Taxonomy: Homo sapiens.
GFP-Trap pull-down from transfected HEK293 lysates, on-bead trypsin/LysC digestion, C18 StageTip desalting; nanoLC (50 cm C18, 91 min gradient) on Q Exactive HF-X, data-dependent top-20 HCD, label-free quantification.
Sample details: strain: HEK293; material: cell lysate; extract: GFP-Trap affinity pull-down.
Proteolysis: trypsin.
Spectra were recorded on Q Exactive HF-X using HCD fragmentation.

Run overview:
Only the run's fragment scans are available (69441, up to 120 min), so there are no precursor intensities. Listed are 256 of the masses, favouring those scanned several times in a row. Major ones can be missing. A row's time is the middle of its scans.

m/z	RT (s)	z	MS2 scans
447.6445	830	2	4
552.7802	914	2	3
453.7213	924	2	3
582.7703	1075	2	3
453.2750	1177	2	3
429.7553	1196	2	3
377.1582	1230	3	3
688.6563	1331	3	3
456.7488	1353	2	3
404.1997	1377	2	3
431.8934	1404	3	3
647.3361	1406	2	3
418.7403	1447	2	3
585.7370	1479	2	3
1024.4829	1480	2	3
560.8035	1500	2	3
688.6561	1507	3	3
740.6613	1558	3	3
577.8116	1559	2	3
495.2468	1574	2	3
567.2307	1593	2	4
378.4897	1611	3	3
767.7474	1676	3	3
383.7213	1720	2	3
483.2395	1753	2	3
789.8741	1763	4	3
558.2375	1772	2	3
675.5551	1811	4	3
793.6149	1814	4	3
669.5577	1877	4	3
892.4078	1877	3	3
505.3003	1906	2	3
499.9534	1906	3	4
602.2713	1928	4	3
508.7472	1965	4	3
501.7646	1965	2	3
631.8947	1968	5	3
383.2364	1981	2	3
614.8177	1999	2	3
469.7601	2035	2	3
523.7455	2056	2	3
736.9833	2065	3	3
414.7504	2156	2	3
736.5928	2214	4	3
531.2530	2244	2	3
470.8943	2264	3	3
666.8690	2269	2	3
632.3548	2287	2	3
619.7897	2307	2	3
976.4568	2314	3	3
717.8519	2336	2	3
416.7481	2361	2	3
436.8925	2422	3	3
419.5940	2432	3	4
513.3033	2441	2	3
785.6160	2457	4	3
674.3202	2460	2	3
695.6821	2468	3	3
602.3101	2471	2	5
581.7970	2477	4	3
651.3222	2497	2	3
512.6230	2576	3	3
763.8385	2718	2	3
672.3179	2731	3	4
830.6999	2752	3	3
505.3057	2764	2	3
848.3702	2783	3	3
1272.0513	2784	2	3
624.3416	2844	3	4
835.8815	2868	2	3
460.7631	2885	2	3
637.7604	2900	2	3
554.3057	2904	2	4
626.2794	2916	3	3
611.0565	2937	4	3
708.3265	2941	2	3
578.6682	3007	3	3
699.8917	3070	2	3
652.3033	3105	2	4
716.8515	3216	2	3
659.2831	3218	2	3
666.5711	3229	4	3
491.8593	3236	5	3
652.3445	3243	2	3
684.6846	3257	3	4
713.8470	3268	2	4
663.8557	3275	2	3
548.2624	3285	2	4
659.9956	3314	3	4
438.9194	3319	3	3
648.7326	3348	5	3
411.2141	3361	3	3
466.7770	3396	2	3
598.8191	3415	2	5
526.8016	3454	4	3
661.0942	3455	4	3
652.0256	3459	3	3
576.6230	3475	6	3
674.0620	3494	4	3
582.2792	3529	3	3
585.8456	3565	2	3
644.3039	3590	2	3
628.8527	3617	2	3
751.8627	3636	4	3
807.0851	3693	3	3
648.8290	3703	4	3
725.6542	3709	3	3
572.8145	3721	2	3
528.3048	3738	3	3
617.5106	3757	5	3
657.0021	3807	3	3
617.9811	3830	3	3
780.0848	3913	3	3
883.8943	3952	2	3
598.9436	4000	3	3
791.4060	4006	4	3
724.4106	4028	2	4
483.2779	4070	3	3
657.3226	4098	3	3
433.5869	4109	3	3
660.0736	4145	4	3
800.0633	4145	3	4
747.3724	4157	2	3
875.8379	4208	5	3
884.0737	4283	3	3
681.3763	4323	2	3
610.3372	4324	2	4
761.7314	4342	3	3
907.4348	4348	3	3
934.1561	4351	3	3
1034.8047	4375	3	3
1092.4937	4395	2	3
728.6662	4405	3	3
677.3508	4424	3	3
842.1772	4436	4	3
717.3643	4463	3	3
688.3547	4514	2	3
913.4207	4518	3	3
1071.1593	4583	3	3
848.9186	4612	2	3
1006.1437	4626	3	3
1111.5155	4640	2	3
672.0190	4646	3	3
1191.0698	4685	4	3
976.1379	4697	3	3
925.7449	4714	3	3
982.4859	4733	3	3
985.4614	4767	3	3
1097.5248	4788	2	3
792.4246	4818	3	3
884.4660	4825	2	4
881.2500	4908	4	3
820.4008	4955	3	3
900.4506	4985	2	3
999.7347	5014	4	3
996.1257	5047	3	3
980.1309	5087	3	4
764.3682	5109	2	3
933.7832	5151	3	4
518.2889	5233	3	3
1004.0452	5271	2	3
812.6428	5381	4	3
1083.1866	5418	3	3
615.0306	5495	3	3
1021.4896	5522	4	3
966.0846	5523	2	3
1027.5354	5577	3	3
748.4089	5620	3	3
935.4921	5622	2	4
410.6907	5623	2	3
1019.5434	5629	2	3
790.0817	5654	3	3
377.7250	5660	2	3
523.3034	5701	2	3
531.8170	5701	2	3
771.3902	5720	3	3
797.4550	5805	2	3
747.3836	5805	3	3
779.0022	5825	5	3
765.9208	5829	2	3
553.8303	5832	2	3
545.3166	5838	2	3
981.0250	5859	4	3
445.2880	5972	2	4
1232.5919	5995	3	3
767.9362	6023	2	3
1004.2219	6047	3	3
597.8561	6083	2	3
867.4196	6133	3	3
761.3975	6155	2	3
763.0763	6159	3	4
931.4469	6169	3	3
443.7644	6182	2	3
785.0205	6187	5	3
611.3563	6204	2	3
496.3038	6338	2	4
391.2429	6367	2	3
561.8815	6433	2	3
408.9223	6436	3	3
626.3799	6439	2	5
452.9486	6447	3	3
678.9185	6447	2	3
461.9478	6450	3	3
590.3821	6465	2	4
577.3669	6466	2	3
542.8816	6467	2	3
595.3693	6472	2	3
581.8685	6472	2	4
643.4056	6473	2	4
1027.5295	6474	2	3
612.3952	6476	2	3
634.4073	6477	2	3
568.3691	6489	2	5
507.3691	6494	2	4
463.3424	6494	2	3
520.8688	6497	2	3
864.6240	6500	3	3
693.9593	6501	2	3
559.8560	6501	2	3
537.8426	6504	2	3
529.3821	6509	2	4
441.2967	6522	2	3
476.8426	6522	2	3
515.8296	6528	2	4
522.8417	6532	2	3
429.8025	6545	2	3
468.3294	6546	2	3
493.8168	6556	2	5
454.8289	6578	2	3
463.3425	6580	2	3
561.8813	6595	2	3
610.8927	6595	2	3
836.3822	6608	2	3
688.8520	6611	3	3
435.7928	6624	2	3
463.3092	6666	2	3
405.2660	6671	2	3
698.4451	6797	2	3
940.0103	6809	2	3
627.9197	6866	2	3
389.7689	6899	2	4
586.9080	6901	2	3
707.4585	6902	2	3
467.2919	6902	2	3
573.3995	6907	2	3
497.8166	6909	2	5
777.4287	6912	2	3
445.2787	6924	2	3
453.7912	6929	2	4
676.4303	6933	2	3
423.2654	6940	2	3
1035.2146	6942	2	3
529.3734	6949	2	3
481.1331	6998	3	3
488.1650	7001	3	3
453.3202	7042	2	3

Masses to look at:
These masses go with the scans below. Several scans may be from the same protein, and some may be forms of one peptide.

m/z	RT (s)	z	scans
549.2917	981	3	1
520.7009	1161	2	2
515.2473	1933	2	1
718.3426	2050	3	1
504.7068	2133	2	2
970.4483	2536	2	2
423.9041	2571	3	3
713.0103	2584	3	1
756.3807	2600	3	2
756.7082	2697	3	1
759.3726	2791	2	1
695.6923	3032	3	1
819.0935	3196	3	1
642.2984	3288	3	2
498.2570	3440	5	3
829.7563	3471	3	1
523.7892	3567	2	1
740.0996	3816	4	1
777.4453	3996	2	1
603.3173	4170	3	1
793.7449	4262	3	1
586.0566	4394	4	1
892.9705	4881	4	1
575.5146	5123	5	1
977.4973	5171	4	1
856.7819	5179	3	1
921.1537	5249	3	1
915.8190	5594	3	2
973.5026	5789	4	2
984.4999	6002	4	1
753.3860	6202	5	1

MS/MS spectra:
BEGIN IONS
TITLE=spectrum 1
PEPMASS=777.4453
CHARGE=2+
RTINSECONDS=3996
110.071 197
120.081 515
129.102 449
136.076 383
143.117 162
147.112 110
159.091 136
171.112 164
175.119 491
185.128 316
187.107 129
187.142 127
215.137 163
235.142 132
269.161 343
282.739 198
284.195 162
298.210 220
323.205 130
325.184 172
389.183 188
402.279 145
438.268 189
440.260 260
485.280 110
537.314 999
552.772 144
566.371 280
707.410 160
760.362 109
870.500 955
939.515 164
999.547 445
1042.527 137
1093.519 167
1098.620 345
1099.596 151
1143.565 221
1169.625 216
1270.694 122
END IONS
Explained peaks: no ion series assigned
Assignment: no confident match

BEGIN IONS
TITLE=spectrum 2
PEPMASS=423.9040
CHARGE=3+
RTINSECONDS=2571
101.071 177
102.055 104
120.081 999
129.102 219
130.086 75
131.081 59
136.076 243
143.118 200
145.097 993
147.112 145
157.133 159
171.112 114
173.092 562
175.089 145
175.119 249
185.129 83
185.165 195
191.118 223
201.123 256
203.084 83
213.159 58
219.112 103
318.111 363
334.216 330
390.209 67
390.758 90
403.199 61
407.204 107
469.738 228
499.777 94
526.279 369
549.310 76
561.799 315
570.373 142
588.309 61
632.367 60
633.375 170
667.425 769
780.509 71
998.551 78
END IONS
Explained peaks: {"y1-H2O": 129.102, "y1-NH3": 130.086, "a2": 145.097, "y1": 147.112, "b2": 173.092, "int(VCD)": 318.111, "y6++": 334.216, "y7++": 390.758, "y9++": 499.777, "y10++": 549.310, "y5": 570.373, "y6": 667.425, "y7": 780.509, "y9": 998.551}
Assignment: TAVCDIPPRGLK - 99%

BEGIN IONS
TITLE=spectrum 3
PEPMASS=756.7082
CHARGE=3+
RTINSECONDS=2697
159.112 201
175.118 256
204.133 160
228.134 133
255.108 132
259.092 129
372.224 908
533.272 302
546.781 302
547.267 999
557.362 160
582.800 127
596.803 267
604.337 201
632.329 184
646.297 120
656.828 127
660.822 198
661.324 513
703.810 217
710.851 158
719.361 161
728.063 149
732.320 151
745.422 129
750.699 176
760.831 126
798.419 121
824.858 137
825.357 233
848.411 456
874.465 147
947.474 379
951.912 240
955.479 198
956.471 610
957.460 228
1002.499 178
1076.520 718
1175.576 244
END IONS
Explained peaks: {"y1": 175.118, "int(LN)": 228.134, "b9++": 547.267, "b10++": 596.803, "y5": 604.337, "y11++": 656.828, "b11++": 661.324, "b12++": 710.851, "y6": 719.361, "prec-H2O+++": 750.699, "y7": 848.411, "y8": 947.474, "b8": 956.471, "y9": 1076.520, "y10": 1175.576}
Assignment: LQ[Deamidated]RDLEAEHVEVEDTTLNR - 80%

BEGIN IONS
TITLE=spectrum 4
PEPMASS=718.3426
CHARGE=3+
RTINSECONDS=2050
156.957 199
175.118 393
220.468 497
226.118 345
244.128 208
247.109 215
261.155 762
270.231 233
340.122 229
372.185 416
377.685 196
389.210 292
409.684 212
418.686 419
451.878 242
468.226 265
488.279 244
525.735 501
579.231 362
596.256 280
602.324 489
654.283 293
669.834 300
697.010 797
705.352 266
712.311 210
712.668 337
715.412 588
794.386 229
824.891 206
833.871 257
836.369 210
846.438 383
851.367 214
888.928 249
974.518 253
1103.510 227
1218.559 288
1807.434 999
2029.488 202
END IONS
Explained peaks: {"y2-NH3": 244.128, "y2": 261.155, "y3-NH3": 372.185, "y3": 389.210, "b7-H2O++": 409.684, "b7++": 418.686, "b8++": 468.226, "y4": 488.279, "b9++": 525.735, "b5": 579.231, "y5": 602.324, "b11++": 654.283, "prec-NH3+++": 712.668, "y6": 715.412, "b7": 836.369, "y7": 846.438, "y8": 974.518, "y10": 1218.559}
Assignment: GRM[Oxidation]SMKEVDEQMLNVQNK - 60%; else GRMSM[Oxidation]KEVDEQMLNVQNK - 35%
Localization is not certain.

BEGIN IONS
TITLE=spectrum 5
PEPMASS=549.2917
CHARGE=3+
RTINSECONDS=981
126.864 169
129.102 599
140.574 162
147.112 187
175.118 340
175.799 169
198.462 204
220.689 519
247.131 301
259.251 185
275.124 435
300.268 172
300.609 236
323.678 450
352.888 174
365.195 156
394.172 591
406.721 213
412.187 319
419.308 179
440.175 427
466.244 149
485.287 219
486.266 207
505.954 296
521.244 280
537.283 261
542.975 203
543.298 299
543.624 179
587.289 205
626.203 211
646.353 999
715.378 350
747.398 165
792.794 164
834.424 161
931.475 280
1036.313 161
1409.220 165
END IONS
Explained peaks: {"y1": 175.118, "y6++": 323.678, "y7-H2O++": 365.195, "b7++": 406.721, "y9++": 466.244, "b5": 587.289, "y6": 646.353, "b6": 715.378, "y7": 747.398, "y8": 834.424, "y9": 931.475}
Assignment: TNRTNKPSTPTTATR - 90%

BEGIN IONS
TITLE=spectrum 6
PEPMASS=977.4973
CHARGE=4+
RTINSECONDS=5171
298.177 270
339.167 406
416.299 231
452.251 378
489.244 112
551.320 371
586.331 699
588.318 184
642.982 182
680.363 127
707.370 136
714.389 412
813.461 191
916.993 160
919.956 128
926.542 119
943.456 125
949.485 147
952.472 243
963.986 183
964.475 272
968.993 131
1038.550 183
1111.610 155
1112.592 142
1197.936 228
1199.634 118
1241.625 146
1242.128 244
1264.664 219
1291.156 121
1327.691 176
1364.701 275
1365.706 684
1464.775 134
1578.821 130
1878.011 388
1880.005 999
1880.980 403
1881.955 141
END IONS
Explained peaks: {"b3-H2O": 298.177, "y3": 416.299, "y16++": 916.993, "y19++": 1038.550, "y10": 1111.610, "y33+++": 1197.936, "y23++": 1241.625, "y23++ iso1": 1242.128, "y24++": 1291.156, "y29-NH3++": 1578.821}
Assignment: LTTPTYGDLNHLVSATM[Oxidation]SGVTTCLRFPGQLNADLRK - 60%

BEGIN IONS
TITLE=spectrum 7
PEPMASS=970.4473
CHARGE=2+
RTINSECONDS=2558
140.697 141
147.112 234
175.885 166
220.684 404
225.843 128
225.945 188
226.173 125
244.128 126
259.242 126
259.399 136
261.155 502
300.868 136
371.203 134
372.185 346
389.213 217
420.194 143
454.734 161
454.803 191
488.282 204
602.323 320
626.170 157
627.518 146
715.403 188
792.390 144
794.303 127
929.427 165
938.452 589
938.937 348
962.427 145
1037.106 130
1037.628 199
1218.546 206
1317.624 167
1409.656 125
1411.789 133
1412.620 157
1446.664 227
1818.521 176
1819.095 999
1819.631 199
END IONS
Explained peaks: {"y1": 147.112, "y2-NH3": 244.128, "y2": 261.155, "y3-H2O": 371.203, "y3-NH3": 372.185, "y3": 389.213, "y4": 488.282, "y5": 602.323, "y6": 715.403, "prec-CH4SO++": 938.452}
Assignment: M[Oxidation]SMKEVDEQMLNVQNK - 75%; else MSM[Oxidation]KEVDEQMLNVQNK - 20%
Localization is not certain.

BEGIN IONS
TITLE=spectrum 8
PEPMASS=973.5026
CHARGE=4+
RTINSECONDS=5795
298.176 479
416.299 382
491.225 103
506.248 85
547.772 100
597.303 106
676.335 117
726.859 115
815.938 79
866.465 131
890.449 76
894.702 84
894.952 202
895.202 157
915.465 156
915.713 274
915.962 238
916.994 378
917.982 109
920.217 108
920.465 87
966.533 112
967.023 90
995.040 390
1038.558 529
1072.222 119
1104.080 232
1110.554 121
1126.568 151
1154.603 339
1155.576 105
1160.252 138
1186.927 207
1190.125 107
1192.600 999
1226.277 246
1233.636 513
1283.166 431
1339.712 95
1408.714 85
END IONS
Explained peaks: {"b3-H2O": 298.176, "y3": 416.299, "y14++": 815.938, "y15++": 866.465, "y16++": 916.994, "y17++": 966.533, "y18++": 995.040, "y19++": 1038.558, "y30+++": 1072.222, "y20++": 1104.080, "y31+++": 1126.568, "y21++": 1154.603, "y32+++": 1160.252, "y22++": 1190.125, "y33+++": 1192.600, "y34+++": 1226.277, "y23++": 1233.636, "y24++": 1283.166, "y25++": 1339.712, "b13-NH3": 1408.714}
Assignment: LTTPTYGDLNHLVSATMSGVTTCLRFPGQLNADLRK - 99%

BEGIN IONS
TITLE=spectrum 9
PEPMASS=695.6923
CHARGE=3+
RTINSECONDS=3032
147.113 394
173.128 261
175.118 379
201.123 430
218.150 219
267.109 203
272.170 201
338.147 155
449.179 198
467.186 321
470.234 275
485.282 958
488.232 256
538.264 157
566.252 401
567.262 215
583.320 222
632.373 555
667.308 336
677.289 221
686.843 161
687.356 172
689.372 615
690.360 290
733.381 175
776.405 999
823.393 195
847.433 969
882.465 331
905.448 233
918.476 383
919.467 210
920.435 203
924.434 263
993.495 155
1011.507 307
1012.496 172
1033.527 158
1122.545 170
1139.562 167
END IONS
Explained peaks: {"y1": 147.113, "y2-NH3": 201.123, "y2": 218.150, "y4": 470.234, "y5": 583.320, "b6": 733.381, "b7": 847.433, "y8": 882.465, "y9-H2O": 993.495, "y9": 1011.507, "y10-NH3": 1122.545, "y10": 1139.562}
Assignment: KQFSLENVQEGEILHDAK - 99%

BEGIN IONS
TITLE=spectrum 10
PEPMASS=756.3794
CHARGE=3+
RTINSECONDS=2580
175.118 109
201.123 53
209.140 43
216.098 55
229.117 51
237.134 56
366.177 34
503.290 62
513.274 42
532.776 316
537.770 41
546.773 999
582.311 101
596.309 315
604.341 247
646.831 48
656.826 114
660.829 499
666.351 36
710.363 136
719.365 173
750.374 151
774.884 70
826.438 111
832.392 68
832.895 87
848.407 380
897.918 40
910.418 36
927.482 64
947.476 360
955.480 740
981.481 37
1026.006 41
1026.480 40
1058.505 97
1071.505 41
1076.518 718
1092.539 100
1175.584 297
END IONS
Explained peaks: {"y1": 175.118, "int(DL-CO)": 201.123, "int(HV-CO)": 209.140, "int(DL)": 229.117, "int(HV)": 237.134, "int(EHV)": 366.177, "y4": 503.290, "b4": 513.274, "b9-H2O++": 537.770, "b9++": 546.773, "b10++": 596.309, "y5": 604.341, "y11++": 656.826, "b11++": 660.829, "b12++": 710.363, "y6": 719.365, "prec-H2O+++": 750.374, "b13++": 774.884, "b7": 826.438, "b14++": 832.392, "b14++ iso1": 832.895, "y7": 848.407, "a8": 927.482, "y8": 947.476, "b8": 955.480, "b17-NH3++": 981.481, "y9-H2O": 1058.505, "y9": 1076.518, "b9": 1092.539, "y10": 1175.584}
Assignment: LQRDLEAEHVEVEDTTLNR - 99%

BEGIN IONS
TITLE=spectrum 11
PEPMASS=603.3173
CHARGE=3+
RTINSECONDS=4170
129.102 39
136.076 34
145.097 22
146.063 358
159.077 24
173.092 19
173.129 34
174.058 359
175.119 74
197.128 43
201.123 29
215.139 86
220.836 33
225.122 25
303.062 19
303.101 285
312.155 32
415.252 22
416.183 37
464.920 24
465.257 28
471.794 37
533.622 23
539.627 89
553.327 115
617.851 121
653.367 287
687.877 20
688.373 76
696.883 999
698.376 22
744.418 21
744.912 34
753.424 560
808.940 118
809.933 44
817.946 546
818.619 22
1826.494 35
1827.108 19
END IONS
Explained peaks: {"immonium Y": 136.076, "a1": 146.063, "int(SA)": 159.077, "int(LS-CO)": 173.129, "b1": 174.058, "y1": 175.119, "int(LS)": 201.123, "b2": 303.101, "y6++": 415.252, "b3": 416.183, "y7++": 471.794, "y8++": 553.327, "y9++": 617.851, "y10++": 653.367, "y11-H2O++": 687.877, "y11-NH3++": 688.373, "y11++": 696.883, "y12-H2O++": 744.418, "y12-NH3++": 744.912, "y12++": 753.424, "y13-H2O++": 808.940, "y13++": 817.946}
Assignment: [Acetyl]-MELSAEYLREKLQR - 99%

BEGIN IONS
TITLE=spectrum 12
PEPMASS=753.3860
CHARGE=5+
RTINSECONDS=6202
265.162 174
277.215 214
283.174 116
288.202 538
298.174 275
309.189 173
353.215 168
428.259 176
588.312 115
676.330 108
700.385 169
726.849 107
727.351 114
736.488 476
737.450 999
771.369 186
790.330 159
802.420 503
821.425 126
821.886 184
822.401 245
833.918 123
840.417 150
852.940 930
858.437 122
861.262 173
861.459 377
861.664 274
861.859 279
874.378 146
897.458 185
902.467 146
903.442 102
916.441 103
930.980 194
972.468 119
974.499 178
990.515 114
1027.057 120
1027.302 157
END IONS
Compared with scan 8, the neutral mass is about 128.09 Da lighter. Shifted by that mass, divided by the ion's charge: scan 8's y15++ to 802.420 (y14++ here), y16++ to 852.940 (y15++ here), y18++ to 930.980 (y17++ here), y19++ to 974.499 (y18++ here).
Explained peaks: {"y2": 288.202, "b3-H2O": 298.174, "y5": 588.312, "y12++": 700.385, "y20+++": 727.351, "y14++": 802.420, "b16-H2O++": 833.918, "y15++": 852.940, "y16++": 902.467, "y17++": 930.980, "y18++": 974.499}
Assignment: LTTPTYGDLNHLVSATMSGVTTCLRFPGQLNADLR - 60%

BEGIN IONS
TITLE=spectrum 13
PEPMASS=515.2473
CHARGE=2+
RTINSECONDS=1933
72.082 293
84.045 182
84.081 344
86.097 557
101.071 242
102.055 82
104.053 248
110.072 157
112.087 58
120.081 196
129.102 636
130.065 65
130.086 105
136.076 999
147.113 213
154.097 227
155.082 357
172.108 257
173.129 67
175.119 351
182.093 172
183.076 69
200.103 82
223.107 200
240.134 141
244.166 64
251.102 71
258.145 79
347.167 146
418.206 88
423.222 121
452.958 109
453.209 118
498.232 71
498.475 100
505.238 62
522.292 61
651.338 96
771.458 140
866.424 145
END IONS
Explained peaks: {"immonium V": 72.082, "immonium E-H2O": 84.045, "immonium K-NH3": 84.081, "immonium Q": 101.071, "immonium E": 102.055, "immonium F": 120.081, "y1-H2O": 129.102, "y1-NH3": 130.086, "immonium Y": 136.076, "y1": 147.113, "a2": 223.107, "b2": 251.102, "y2-H2O": 258.145, "y3": 423.222, "y4": 522.292, "y5": 651.338, "y7": 866.424}
Assignment: YSQEVFEK - 99%

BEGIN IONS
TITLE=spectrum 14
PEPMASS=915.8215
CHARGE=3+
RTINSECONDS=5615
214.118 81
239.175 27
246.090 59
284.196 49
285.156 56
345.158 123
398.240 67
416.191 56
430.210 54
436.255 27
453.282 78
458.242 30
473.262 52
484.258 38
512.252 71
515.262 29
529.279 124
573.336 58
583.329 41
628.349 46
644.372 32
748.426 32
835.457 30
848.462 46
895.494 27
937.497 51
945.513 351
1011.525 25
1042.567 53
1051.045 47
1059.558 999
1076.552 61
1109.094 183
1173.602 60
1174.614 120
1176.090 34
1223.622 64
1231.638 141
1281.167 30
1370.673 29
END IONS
Explained peaks: {"int(VN)": 214.118, "int(NM)": 246.090, "b3": 284.196, "int(AVN)": 285.156, "int(VNM)": 345.158, "b4": 398.240, "y9++": 473.262, "b5-NH3": 512.252, "b5": 529.279, "y5": 573.336, "b6": 628.349, "y6": 644.372, "int(PFPRLH)": 748.426, "b14++": 835.457, "y8": 848.462, "y16++": 937.497, "y9": 945.513, "y18-NH3++": 1051.045, "y18++": 1059.558, "y10": 1076.552, "y19++": 1109.094, "y20++": 1174.614, "y11": 1223.622, "y21++": 1231.638, "y22++": 1281.167}
Assignment: LAVNMVPFPRLHFFMPGFAPLTSR - 99%

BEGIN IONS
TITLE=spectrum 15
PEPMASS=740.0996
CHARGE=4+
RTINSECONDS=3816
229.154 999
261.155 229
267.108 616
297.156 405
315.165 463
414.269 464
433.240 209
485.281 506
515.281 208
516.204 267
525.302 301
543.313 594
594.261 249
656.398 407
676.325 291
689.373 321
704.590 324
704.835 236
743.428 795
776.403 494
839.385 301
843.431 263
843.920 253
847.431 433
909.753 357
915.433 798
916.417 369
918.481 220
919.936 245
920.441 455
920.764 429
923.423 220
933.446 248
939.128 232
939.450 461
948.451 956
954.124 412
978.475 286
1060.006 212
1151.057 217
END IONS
Explained peaks: {"y3": 261.155, "y5": 433.240, "b10++": 516.204, "y7": 676.325, "y8": 839.385, "y15++": 843.431, "b17-H2O++": 919.936, "y25+++": 920.441, "y26+++": 954.124, "b18++": 978.475, "b19++": 1060.006, "y21++": 1151.057}
Assignment: PTGTYHGDSDLQLDRISVYYNEATGGK - 90%

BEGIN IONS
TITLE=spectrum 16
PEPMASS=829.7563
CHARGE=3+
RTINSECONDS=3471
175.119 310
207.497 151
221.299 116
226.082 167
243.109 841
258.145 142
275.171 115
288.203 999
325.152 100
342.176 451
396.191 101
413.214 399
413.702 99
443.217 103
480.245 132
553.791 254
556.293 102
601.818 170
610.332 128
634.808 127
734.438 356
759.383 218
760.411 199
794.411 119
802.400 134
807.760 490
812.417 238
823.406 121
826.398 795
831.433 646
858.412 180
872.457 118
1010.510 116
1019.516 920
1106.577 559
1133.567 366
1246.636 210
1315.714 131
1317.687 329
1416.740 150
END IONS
Explained peaks: {"y2-NH3": 258.145, "y2": 275.171, "b7++": 413.702, "int(LAEE)": 443.217, "y9++": 553.791, "y10-NH3++": 601.818, "y10++": 610.332, "b11++": 634.808, "y6": 759.383, "b7": 826.398, "y14++": 831.433, "y7": 872.457, "b9": 1010.510, "y9": 1106.577}
Assignment: HRLVNAC[Dioxidation]LAEELPHIHAFEQK - 35%

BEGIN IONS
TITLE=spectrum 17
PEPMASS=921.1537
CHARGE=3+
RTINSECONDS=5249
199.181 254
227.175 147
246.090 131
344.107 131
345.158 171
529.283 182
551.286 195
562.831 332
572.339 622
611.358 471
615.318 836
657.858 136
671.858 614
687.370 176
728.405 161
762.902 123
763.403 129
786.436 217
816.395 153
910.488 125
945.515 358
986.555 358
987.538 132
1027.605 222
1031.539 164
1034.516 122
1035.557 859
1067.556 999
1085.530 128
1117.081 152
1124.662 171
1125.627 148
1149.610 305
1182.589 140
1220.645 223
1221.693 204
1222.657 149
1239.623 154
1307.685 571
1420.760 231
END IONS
Against scan 14, the neutral mass is about 16.00 Da heavier. The peaks in common include that scan's b5 and y9. Moved by the same mass, divided by the ion's charge: scan 14's y11 to 1239.623, y18++ to 1067.556, y19++ to 1117.081, y20++ to 1182.589.
Explained peaks: {"int(VNM)": 345.158, "b5": 529.283, "y9": 945.515, "y18-CH4SO++": 1035.557, "y18++": 1067.556, "y19++": 1117.081, "b10": 1125.627, "y20++": 1182.589, "b11-NH3": 1221.693, "y11": 1239.623}
Assignment: LAVNMVPFPRLHFFM[Oxidation]PGFAPLTSR - 90%

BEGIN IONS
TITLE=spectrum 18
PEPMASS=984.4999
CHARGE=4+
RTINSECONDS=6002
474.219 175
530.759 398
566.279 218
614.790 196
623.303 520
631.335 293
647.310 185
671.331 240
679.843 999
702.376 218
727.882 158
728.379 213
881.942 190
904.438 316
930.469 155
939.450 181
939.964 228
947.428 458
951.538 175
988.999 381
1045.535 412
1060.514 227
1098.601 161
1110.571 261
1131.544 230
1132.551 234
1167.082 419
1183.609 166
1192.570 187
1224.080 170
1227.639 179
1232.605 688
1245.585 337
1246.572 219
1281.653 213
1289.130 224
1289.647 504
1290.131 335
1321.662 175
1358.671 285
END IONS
Explained peaks: {"b8++": 474.219, "b9++": 530.759, "b10++": 566.279, "b11-NH3++": 614.790, "b11++": 623.303, "b5": 631.335, "b12-NH3++": 671.331, "b12++": 679.843, "y7": 702.376, "b13-NH3++": 727.882, "b13-NH3++ iso1": 728.379, "y17++": 881.942, "y18-H2O++": 930.469, "y18++": 939.450, "b8": 947.428, "y19++": 988.999, "y10": 1045.535, "b9": 1060.514, "b10": 1131.544, "b10 iso1": 1132.551, "y22++": 1167.082, "y11": 1192.570, "y23-NH3++": 1224.080, "y23++": 1232.605, "b11": 1245.585, "y24++": 1289.130, "b12": 1358.671}
Assignment: NFRNVDSNLANLIMNEIVDNGTAVKFDDIAGQDLAK - 90%

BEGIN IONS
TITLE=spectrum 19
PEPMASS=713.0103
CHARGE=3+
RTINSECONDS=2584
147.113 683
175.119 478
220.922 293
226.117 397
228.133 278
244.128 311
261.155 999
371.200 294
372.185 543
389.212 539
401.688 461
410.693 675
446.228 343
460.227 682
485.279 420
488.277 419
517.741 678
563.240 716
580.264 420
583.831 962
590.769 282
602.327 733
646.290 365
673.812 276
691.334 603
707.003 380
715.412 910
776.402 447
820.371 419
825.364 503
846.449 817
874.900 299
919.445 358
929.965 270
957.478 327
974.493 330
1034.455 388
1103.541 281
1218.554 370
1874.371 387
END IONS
Explained peaks: {"y1": 147.113, "int(LN)": 228.133, "y2-NH3": 244.128, "y2": 261.155, "y3-H2O": 371.200, "y3-NH3": 372.185, "y3": 389.212, "b7-H2O++": 401.688, "b7++": 410.693, "b8++": 460.227, "y4": 488.277, "b9++": 517.741, "b5": 563.240, "y5": 602.327, "b11++": 646.290, "b6": 691.334, "prec-H2O+++": 707.003, "y6": 715.412, "b7": 820.371, "b14++": 825.364, "y7": 846.449, "b15++": 874.900, "b8": 919.445, "y8-NH3": 957.478, "y8": 974.493, "y9": 1103.541, "y10": 1218.554}
Assignment: GRMSMKEVDEQMLNVQNK - 99%

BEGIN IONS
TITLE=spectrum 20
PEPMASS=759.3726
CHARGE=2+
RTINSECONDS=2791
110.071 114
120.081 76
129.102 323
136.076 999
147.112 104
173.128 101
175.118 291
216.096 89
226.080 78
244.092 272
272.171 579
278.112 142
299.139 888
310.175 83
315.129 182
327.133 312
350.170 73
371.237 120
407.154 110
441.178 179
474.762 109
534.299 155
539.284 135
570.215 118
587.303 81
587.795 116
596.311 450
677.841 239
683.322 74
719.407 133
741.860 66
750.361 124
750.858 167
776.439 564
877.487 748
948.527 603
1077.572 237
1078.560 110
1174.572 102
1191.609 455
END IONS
Explained peaks: {"immonium Y": 136.076, "y1": 175.118, "int(TGG)": 216.096, "int(NE-H2O)": 226.080, "int(NE)": 244.092, "y2": 272.171, "int(YN)": 278.112, "a2": 299.139, "int(NEA)": 315.129, "b2": 327.133, "y3": 371.237, "int(YNE)": 407.154, "b3": 441.178, "y9++": 474.762, "y4": 534.299, "y10++": 539.284, "b4": 570.215, "y11-H2O++": 587.303, "y11-NH3++": 587.795, "y11++": 596.311, "y12++": 677.841, "y6": 719.407, "prec-H2O++": 750.361, "prec-NH3++": 750.858, "y7": 776.439, "y8": 877.487, "y9": 948.527, "y10": 1077.572, "y11-NH3": 1174.572, "y11": 1191.609}
Assignment: YYNEATGGKYVPR - 99%

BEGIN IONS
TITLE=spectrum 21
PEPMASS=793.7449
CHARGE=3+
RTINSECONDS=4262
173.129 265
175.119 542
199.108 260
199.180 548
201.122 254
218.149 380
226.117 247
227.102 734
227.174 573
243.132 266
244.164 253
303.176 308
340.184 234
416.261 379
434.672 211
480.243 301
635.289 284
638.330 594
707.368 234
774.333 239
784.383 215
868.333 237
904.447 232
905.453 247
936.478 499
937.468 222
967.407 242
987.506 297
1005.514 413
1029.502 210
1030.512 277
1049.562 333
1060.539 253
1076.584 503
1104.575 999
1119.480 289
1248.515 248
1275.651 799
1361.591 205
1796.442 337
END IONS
Explained peaks: {"y2-NH3": 201.122, "y2": 218.149, "int(PEL)": 340.184, "y4": 480.243, "y11++": 638.330, "y6": 707.368, "y8": 936.478, "b9-H2O": 987.506, "b9": 1005.514, "y9": 1049.562, "a10": 1076.584, "b10": 1104.575, "y11": 1275.651}
Assignment: GSQQYRALTVPELTQQVFDAK - 90%

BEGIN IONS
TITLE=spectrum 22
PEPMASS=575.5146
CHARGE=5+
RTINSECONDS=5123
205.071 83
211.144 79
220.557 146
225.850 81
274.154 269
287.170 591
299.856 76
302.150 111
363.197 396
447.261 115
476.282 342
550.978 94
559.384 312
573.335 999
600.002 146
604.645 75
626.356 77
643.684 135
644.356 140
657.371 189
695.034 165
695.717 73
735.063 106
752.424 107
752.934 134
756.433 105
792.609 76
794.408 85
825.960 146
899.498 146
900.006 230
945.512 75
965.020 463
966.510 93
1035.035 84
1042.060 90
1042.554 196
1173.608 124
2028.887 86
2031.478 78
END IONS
Relative to scan 14, the neutral mass is about 128.09 Da heavier. Recurring here: scan 14's y5 and y9. Moved by the same mass, divided by the ion's charge: scan 14's b5 to 657.371 (b6 here), b6 to 756.433 (b7 here), b14++ to 899.498 (b15++ here).
Explained peaks: {"int(PL)": 211.144, "y5++": 287.170, "int(PGF)": 302.150, "y3": 363.197, "y4": 476.282, "b14+++": 550.978, "y5": 573.335, "b15+++": 600.002, "y6-H2O": 626.356, "b16+++": 643.684, "b6": 657.371, "b18+++": 695.034, "b13++": 752.424, "b7": 756.433, "b14++": 825.960, "b15++": 899.498, "b15++ iso1": 900.006, "y9": 945.512, "b16++": 965.020, "b18++": 1042.060, "b18++ iso1": 1042.554}
Assignment: KLAVNMVPFPRLHFFMPGFAPLTSR - 90%

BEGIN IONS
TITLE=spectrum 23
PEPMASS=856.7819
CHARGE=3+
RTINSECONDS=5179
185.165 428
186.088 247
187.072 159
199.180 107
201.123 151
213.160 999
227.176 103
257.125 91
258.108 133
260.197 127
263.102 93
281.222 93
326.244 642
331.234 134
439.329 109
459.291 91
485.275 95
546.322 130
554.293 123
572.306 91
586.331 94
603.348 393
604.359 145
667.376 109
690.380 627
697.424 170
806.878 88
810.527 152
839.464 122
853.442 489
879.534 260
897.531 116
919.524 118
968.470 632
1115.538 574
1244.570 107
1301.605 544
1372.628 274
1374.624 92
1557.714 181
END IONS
Explained peaks: no ion series assigned
Assignment: no reliable match

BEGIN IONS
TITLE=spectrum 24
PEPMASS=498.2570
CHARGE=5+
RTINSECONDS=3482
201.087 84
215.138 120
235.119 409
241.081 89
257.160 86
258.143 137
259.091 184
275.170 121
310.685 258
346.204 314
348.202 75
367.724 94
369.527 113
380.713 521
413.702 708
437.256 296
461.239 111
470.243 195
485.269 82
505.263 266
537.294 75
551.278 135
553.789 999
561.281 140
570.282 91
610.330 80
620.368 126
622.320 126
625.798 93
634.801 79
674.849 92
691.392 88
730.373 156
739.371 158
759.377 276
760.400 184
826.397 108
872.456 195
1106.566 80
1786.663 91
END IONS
Explained peaks: {"int(AE)": 201.087, "int(PH)": 235.119, "int(EE-H2O)": 241.081, "y2-H2O": 257.160, "y2-NH3": 258.143, "int(EE)": 259.091, "y2": 275.170, "b5++": 310.685, "b6++": 346.204, "int(LPH)": 348.202, "y9+++": 369.527, "b7++": 413.702, "b12+++": 461.239, "b8++": 470.243, "y8++": 505.263, "y4": 551.278, "y9++": 553.789, "b10-H2O++": 561.281, "b10++": 570.282, "y10++": 610.330, "b5": 620.368, "y5": 622.320, "b11-H2O++": 625.798, "b11++": 634.801, "y11++": 674.849, "b6": 691.392, "y12-H2O++": 730.373, "y12++": 739.371, "y6": 759.377, "b7": 826.397, "y7": 872.456, "y9": 1106.566}
Assignment: HRLVNAC[Dioxidation]LAEELPHIHAFEQK - 90%

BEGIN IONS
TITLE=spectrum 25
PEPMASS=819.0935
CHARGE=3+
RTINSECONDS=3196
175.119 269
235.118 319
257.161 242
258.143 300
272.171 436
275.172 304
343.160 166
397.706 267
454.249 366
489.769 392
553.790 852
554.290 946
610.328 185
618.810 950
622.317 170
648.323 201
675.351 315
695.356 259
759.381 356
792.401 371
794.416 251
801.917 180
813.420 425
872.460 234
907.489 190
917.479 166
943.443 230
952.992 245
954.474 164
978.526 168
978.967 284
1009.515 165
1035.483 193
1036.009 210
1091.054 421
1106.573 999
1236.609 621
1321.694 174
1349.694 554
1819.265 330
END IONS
Against scan 24, this peptide measures about 31.99 Da lighter. Recurring here: that scan's y2, y5, y6, y7, y9, y9++ and y10++. Moved by the same mass, divided by the ion's charge: that scan's b7 to 794.416, b7++ to 397.706, b8++ to 454.249, b10++ to 554.290, b11++ to 618.810.
Explained peaks: {"int(PH)": 235.118, "y2-H2O": 257.161, "y2-NH3": 258.143, "y2": 275.172, "b7++": 397.706, "b8++": 454.249, "b9++": 489.769, "y9++": 553.790, "b10++": 554.290, "y10++": 610.328, "b11++": 618.810, "y5": 622.317, "b12++": 675.351, "y6": 759.381, "b14++": 792.401, "b7": 794.416, "prec-NH3+++": 813.420, "y7": 872.460, "b8": 907.489, "b16++": 917.479, "b17++": 952.992, "b9": 978.526, "y8": 1009.515, "b19++": 1091.054, "y9": 1106.573, "b11": 1236.609, "a12": 1321.694, "b12": 1349.694}
Assignment: HRLVNACLAEELPHIHAFEQK - 99%

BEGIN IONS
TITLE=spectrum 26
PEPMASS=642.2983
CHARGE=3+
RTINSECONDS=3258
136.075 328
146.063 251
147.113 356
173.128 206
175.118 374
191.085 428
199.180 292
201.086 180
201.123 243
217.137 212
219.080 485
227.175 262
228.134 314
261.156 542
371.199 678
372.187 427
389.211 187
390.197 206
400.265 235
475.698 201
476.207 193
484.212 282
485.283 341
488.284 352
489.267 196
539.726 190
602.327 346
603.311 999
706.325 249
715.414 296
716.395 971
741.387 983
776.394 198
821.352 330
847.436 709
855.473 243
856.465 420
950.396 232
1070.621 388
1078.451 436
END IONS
Relative to scan 19, this peptide measures about 212.14 Da lighter. The peaks in common include scan 19's y1, y2, y3 and y4.
Explained peaks: {"y1": 147.113, "a2": 191.085, "b2": 219.080, "int(VQ)": 228.134, "y2": 261.156, "y3-NH3": 372.187, "y3": 389.211, "b8++": 475.698, "y4": 488.284, "b9++": 539.726, "y5": 603.311, "b6": 706.325, "y6": 716.395, "b7": 821.352, "y7": 847.436, "b8": 950.396, "b9": 1078.451}
Assignment: MSMKEVDEQMLN[Deamidated]VQNK - 60%; else MSMKEVDEQMLNVQ[Deamidated]NK - 35%
Localization is not certain.

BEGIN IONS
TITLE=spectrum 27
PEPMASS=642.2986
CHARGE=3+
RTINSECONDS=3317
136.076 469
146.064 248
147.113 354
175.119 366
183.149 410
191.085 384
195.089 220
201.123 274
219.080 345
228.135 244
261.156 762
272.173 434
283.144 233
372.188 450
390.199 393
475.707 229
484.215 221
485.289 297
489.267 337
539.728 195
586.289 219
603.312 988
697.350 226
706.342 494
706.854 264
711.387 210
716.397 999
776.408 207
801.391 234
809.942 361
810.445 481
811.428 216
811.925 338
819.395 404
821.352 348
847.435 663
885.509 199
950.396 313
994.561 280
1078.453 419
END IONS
Relative to scan 19, the neutral mass is about 212.14 Da lighter. Shared peaks include that scan's y1 and y2. Shifted by that mass: scan 19's y5 to 390.199 (y3 here).
Explained peaks: {"y1": 147.113, "a2": 191.085, "b2": 219.080, "int(LN)": 228.135, "y2": 261.156, "y3-H2O": 372.188, "y3": 390.199, "y4": 489.267, "b9++": 539.728, "y5-NH3": 586.289, "y5": 603.312, "y6": 716.397, "b7": 821.352, "y7": 847.435, "b8": 950.396, "b9": 1078.453}
Assignment: MSMKEVDEQMLNVQ[Deamidated]NK - 90%; else MSMKEVDEQMLNVQN[Deamidated]K - 10%
Localization is not certain.

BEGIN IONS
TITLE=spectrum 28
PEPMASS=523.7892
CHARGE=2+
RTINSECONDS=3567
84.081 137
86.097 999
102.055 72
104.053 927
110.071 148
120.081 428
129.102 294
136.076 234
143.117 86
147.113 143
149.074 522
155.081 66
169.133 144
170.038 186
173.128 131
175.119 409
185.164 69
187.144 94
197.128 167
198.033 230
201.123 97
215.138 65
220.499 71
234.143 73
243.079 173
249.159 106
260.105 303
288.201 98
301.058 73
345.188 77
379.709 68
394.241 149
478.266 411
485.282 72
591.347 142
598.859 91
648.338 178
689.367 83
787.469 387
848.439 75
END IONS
Explained peaks: {"immonium K-NH3": 84.081, "immonium L/I": 86.097, "immonium M": 104.053, "immonium F": 120.081, "y1-H2O": 129.102, "y1": 147.113, "int(PV-CO)": 169.133, "int(PV)": 197.128, "y2": 234.143, "b2-NH3": 243.079, "b2": 260.105, "y7++": 394.241, "y4": 478.266, "y5": 591.347, "y7": 787.469}
Assignment: MQPVLPFSK - 99%

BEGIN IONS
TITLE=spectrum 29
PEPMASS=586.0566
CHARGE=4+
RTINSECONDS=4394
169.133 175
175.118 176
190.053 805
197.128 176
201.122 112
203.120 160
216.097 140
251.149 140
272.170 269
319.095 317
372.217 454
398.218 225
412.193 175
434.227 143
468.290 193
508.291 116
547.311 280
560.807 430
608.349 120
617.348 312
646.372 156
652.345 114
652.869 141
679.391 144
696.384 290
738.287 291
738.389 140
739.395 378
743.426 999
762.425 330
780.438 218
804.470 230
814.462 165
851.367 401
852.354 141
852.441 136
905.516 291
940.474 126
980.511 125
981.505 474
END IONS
Explained peaks: {"y1": 175.118, "y2": 272.170, "y9-H2O++": 508.291, "y10++": 560.807, "y11-H2O++": 608.349, "y11++": 617.348, "y12++": 652.869, "y13++": 696.384, "b7": 738.287, "y7": 804.470, "y8": 905.516}
Assignment: NDWHGGAIVSALSQTGSLFKPR - 90%
Likely interfering peptide: IHFPLATYAPVISAEK (3+, m/z 586.33): b2 251.149, b3 398.218, y5 547.311, y6 646.372, b6 679.391, y7 743.426, b7 780.438, y8 814.462

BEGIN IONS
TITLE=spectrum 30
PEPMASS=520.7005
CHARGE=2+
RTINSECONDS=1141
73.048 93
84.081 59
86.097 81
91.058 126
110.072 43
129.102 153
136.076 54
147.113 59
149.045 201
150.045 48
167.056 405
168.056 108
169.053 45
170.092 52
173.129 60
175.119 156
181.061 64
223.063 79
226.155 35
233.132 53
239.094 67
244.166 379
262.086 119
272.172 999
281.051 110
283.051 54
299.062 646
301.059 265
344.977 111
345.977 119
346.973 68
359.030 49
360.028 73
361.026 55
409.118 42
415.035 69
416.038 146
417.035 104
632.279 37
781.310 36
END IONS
Explained peaks: {"y1": 175.119, "b2": 262.086, "y2": 272.172, "b3": 409.118, "y6": 632.279}
Assignment: NM[Oxidation]M[Oxidation]AACDPR - 99%

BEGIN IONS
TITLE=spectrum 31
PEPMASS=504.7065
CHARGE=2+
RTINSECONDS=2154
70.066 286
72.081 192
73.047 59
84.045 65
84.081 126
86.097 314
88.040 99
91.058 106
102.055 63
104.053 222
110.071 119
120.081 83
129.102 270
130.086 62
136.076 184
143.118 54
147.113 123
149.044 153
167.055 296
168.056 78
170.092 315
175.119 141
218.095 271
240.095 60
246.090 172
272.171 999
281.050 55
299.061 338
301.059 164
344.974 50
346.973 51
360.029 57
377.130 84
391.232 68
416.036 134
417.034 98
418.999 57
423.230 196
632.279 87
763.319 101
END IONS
Against scan 30, this peptide measures about 31.99 Da lighter. Shared peaks include that scan's y1, y2 and y6. Moved by the same mass: that scan's b3 to 377.130.
Explained peaks: {"immonium P": 70.066, "immonium D": 88.040, "immonium M": 104.053, "y1": 175.119, "a2": 218.095, "b2": 246.090, "y2": 272.171, "b3": 377.130, "y6": 632.279, "y7": 763.319}
Assignment: NMMAACDPR - 99%

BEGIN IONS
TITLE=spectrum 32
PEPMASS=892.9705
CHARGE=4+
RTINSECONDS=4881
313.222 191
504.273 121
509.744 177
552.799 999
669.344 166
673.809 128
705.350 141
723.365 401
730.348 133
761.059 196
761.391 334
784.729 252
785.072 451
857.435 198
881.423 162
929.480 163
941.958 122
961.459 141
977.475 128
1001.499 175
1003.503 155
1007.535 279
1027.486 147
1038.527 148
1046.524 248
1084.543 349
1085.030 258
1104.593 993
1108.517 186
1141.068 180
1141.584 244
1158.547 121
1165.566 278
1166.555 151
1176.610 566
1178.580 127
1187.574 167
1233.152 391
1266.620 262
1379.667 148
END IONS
Explained peaks: {"y9++": 504.273, "b9++": 509.744, "y10++": 552.799, "b19+++": 723.365, "b20+++": 761.059, "b20+++ iso1": 761.391, "b21+++": 784.729, "b8": 881.423, "b17++": 929.480, "y9": 1007.535, "b19++": 1084.543, "y10": 1104.593, "b20++": 1141.068, "b31+++": 1141.584, "b21++": 1176.610, "b22++": 1233.152}
Assignment: LNSHMNALHLGSQANRLFYLALPPTVYEAVTK - 90%

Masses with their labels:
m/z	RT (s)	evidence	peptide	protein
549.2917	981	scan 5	TNRTNKPSTPTTATR	SPAST
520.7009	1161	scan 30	NM[Oxidation]M[Oxidation]AACDPR	TUBB (or a close relative)
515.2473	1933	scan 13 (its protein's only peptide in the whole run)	YSQEVFEK	SIVA1 (rests on one peptide)
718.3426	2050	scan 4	GRM[Oxidation]SMKEVDEQMLNVQNK (site uncertain)	TUBB (or a close relative)
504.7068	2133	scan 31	NMMAACDPR	TUBB (or a close relative)
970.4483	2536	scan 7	M[Oxidation]SMKEVDEQMLNVQNK (site uncertain)	TUBB (or a close relative)
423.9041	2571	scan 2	TAVCDIPPRGLK	TUBB (or a close relative)
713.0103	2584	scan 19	GRMSMKEVDEQMLNVQNK	TUBB (or a close relative)
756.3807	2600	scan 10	LQRDLEAEHVEVEDTTLNR	BOLA2
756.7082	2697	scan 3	LQ[Deamidated]RDLEAEHVEVEDTTLNR (uncertain)	BOLA2, if the peptide is right
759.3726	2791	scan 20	YYNEATGGKYVPR	TUBB (or a close relative)
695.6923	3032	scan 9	KQFSLENVQEGEILHDAK	N4BP1
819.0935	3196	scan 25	HRLVNACLAEELPHIHAFEQK	BOLA2
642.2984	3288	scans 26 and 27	MSMKEVDEQMLNVQ[Deamidated]NK (site uncertain)	TUBB (or a close relative)
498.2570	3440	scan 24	HRLVNAC[Dioxidation]LAEELPHIHAFEQK	BOLA2
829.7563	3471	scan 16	HRLVNAC[Dioxidation]LAEELPHIHAFEQK (only a guess)	BOLA2, if the peptide is right
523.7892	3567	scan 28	MQPVLPFSK	SPAST
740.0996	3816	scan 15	PTGTYHGDSDLQLDRISVYYNEATGGK	TUBB
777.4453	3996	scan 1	not assigned	-
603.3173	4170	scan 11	[Acetyl]-MELSAEYLREKLQR	BOLA2
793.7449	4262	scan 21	GSQQYRALTVPELTQQVFDAK	TUBB
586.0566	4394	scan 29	NDWHGGAIVSALSQTGSLFKPR	DAP3
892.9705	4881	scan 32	LNSHMNALHLGSQANRLFYLALPPTVYEAVTK	G6PD
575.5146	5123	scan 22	KLAVNMVPFPRLHFFMPGFAPLTSR	TUBB (or a close relative)
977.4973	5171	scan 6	LTTPTYGDLNHLVSATM[Oxidation]SGVTTCLRFPGQLNADLRK (uncertain)	TUBB (or a close relative), if the peptide is right
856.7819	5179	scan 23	not assigned	-
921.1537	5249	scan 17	LAVNMVPFPRLHFFM[Oxidation]PGFAPLTSR	TUBB (or a close relative)
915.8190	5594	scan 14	LAVNMVPFPRLHFFMPGFAPLTSR	TUBB (or a close relative)
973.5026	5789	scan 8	LTTPTYGDLNHLVSATMSGVTTCLRFPGQLNADLRK	TUBB (or a close relative)
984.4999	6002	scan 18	NFRNVDSNLANLIMNEIVDNGTAVKFDDIAGQDLAK	SPAST
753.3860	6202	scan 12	LTTPTYGDLNHLVSATMSGVTTCLRFPGQLNADLR (uncertain)	TUBB (or a close relative), if the peptide is right

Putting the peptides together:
- Scans 2, 4, 7, 8, 14, 15, 17, 19, 20, 21, 22, 26, 27, 30 and 31: 10 peptides of Tubulin beta chain (TUBB, P07437). These scans cover residues 32-62, 217-306, 319-336 and 351-362 of its 444 residues. 8 of the peptides could also come from a close relative. Scans 6 and 12 may belong here too.
- Scans 5, 18 and 28: 3 peptides of Spastin (SPAST, Q9UBP0). These scans cover residues 198-206, 295-309 and 316-351 of its 616 residues.
- Scans 10, 11, 24 and 25: 3 peptides of BolA-like protein 2 (BOLA2, Q9H3K6). These scans cover residues 1-30 and 53-73 of its 86 residues. Scans 3 and 16 may belong here too.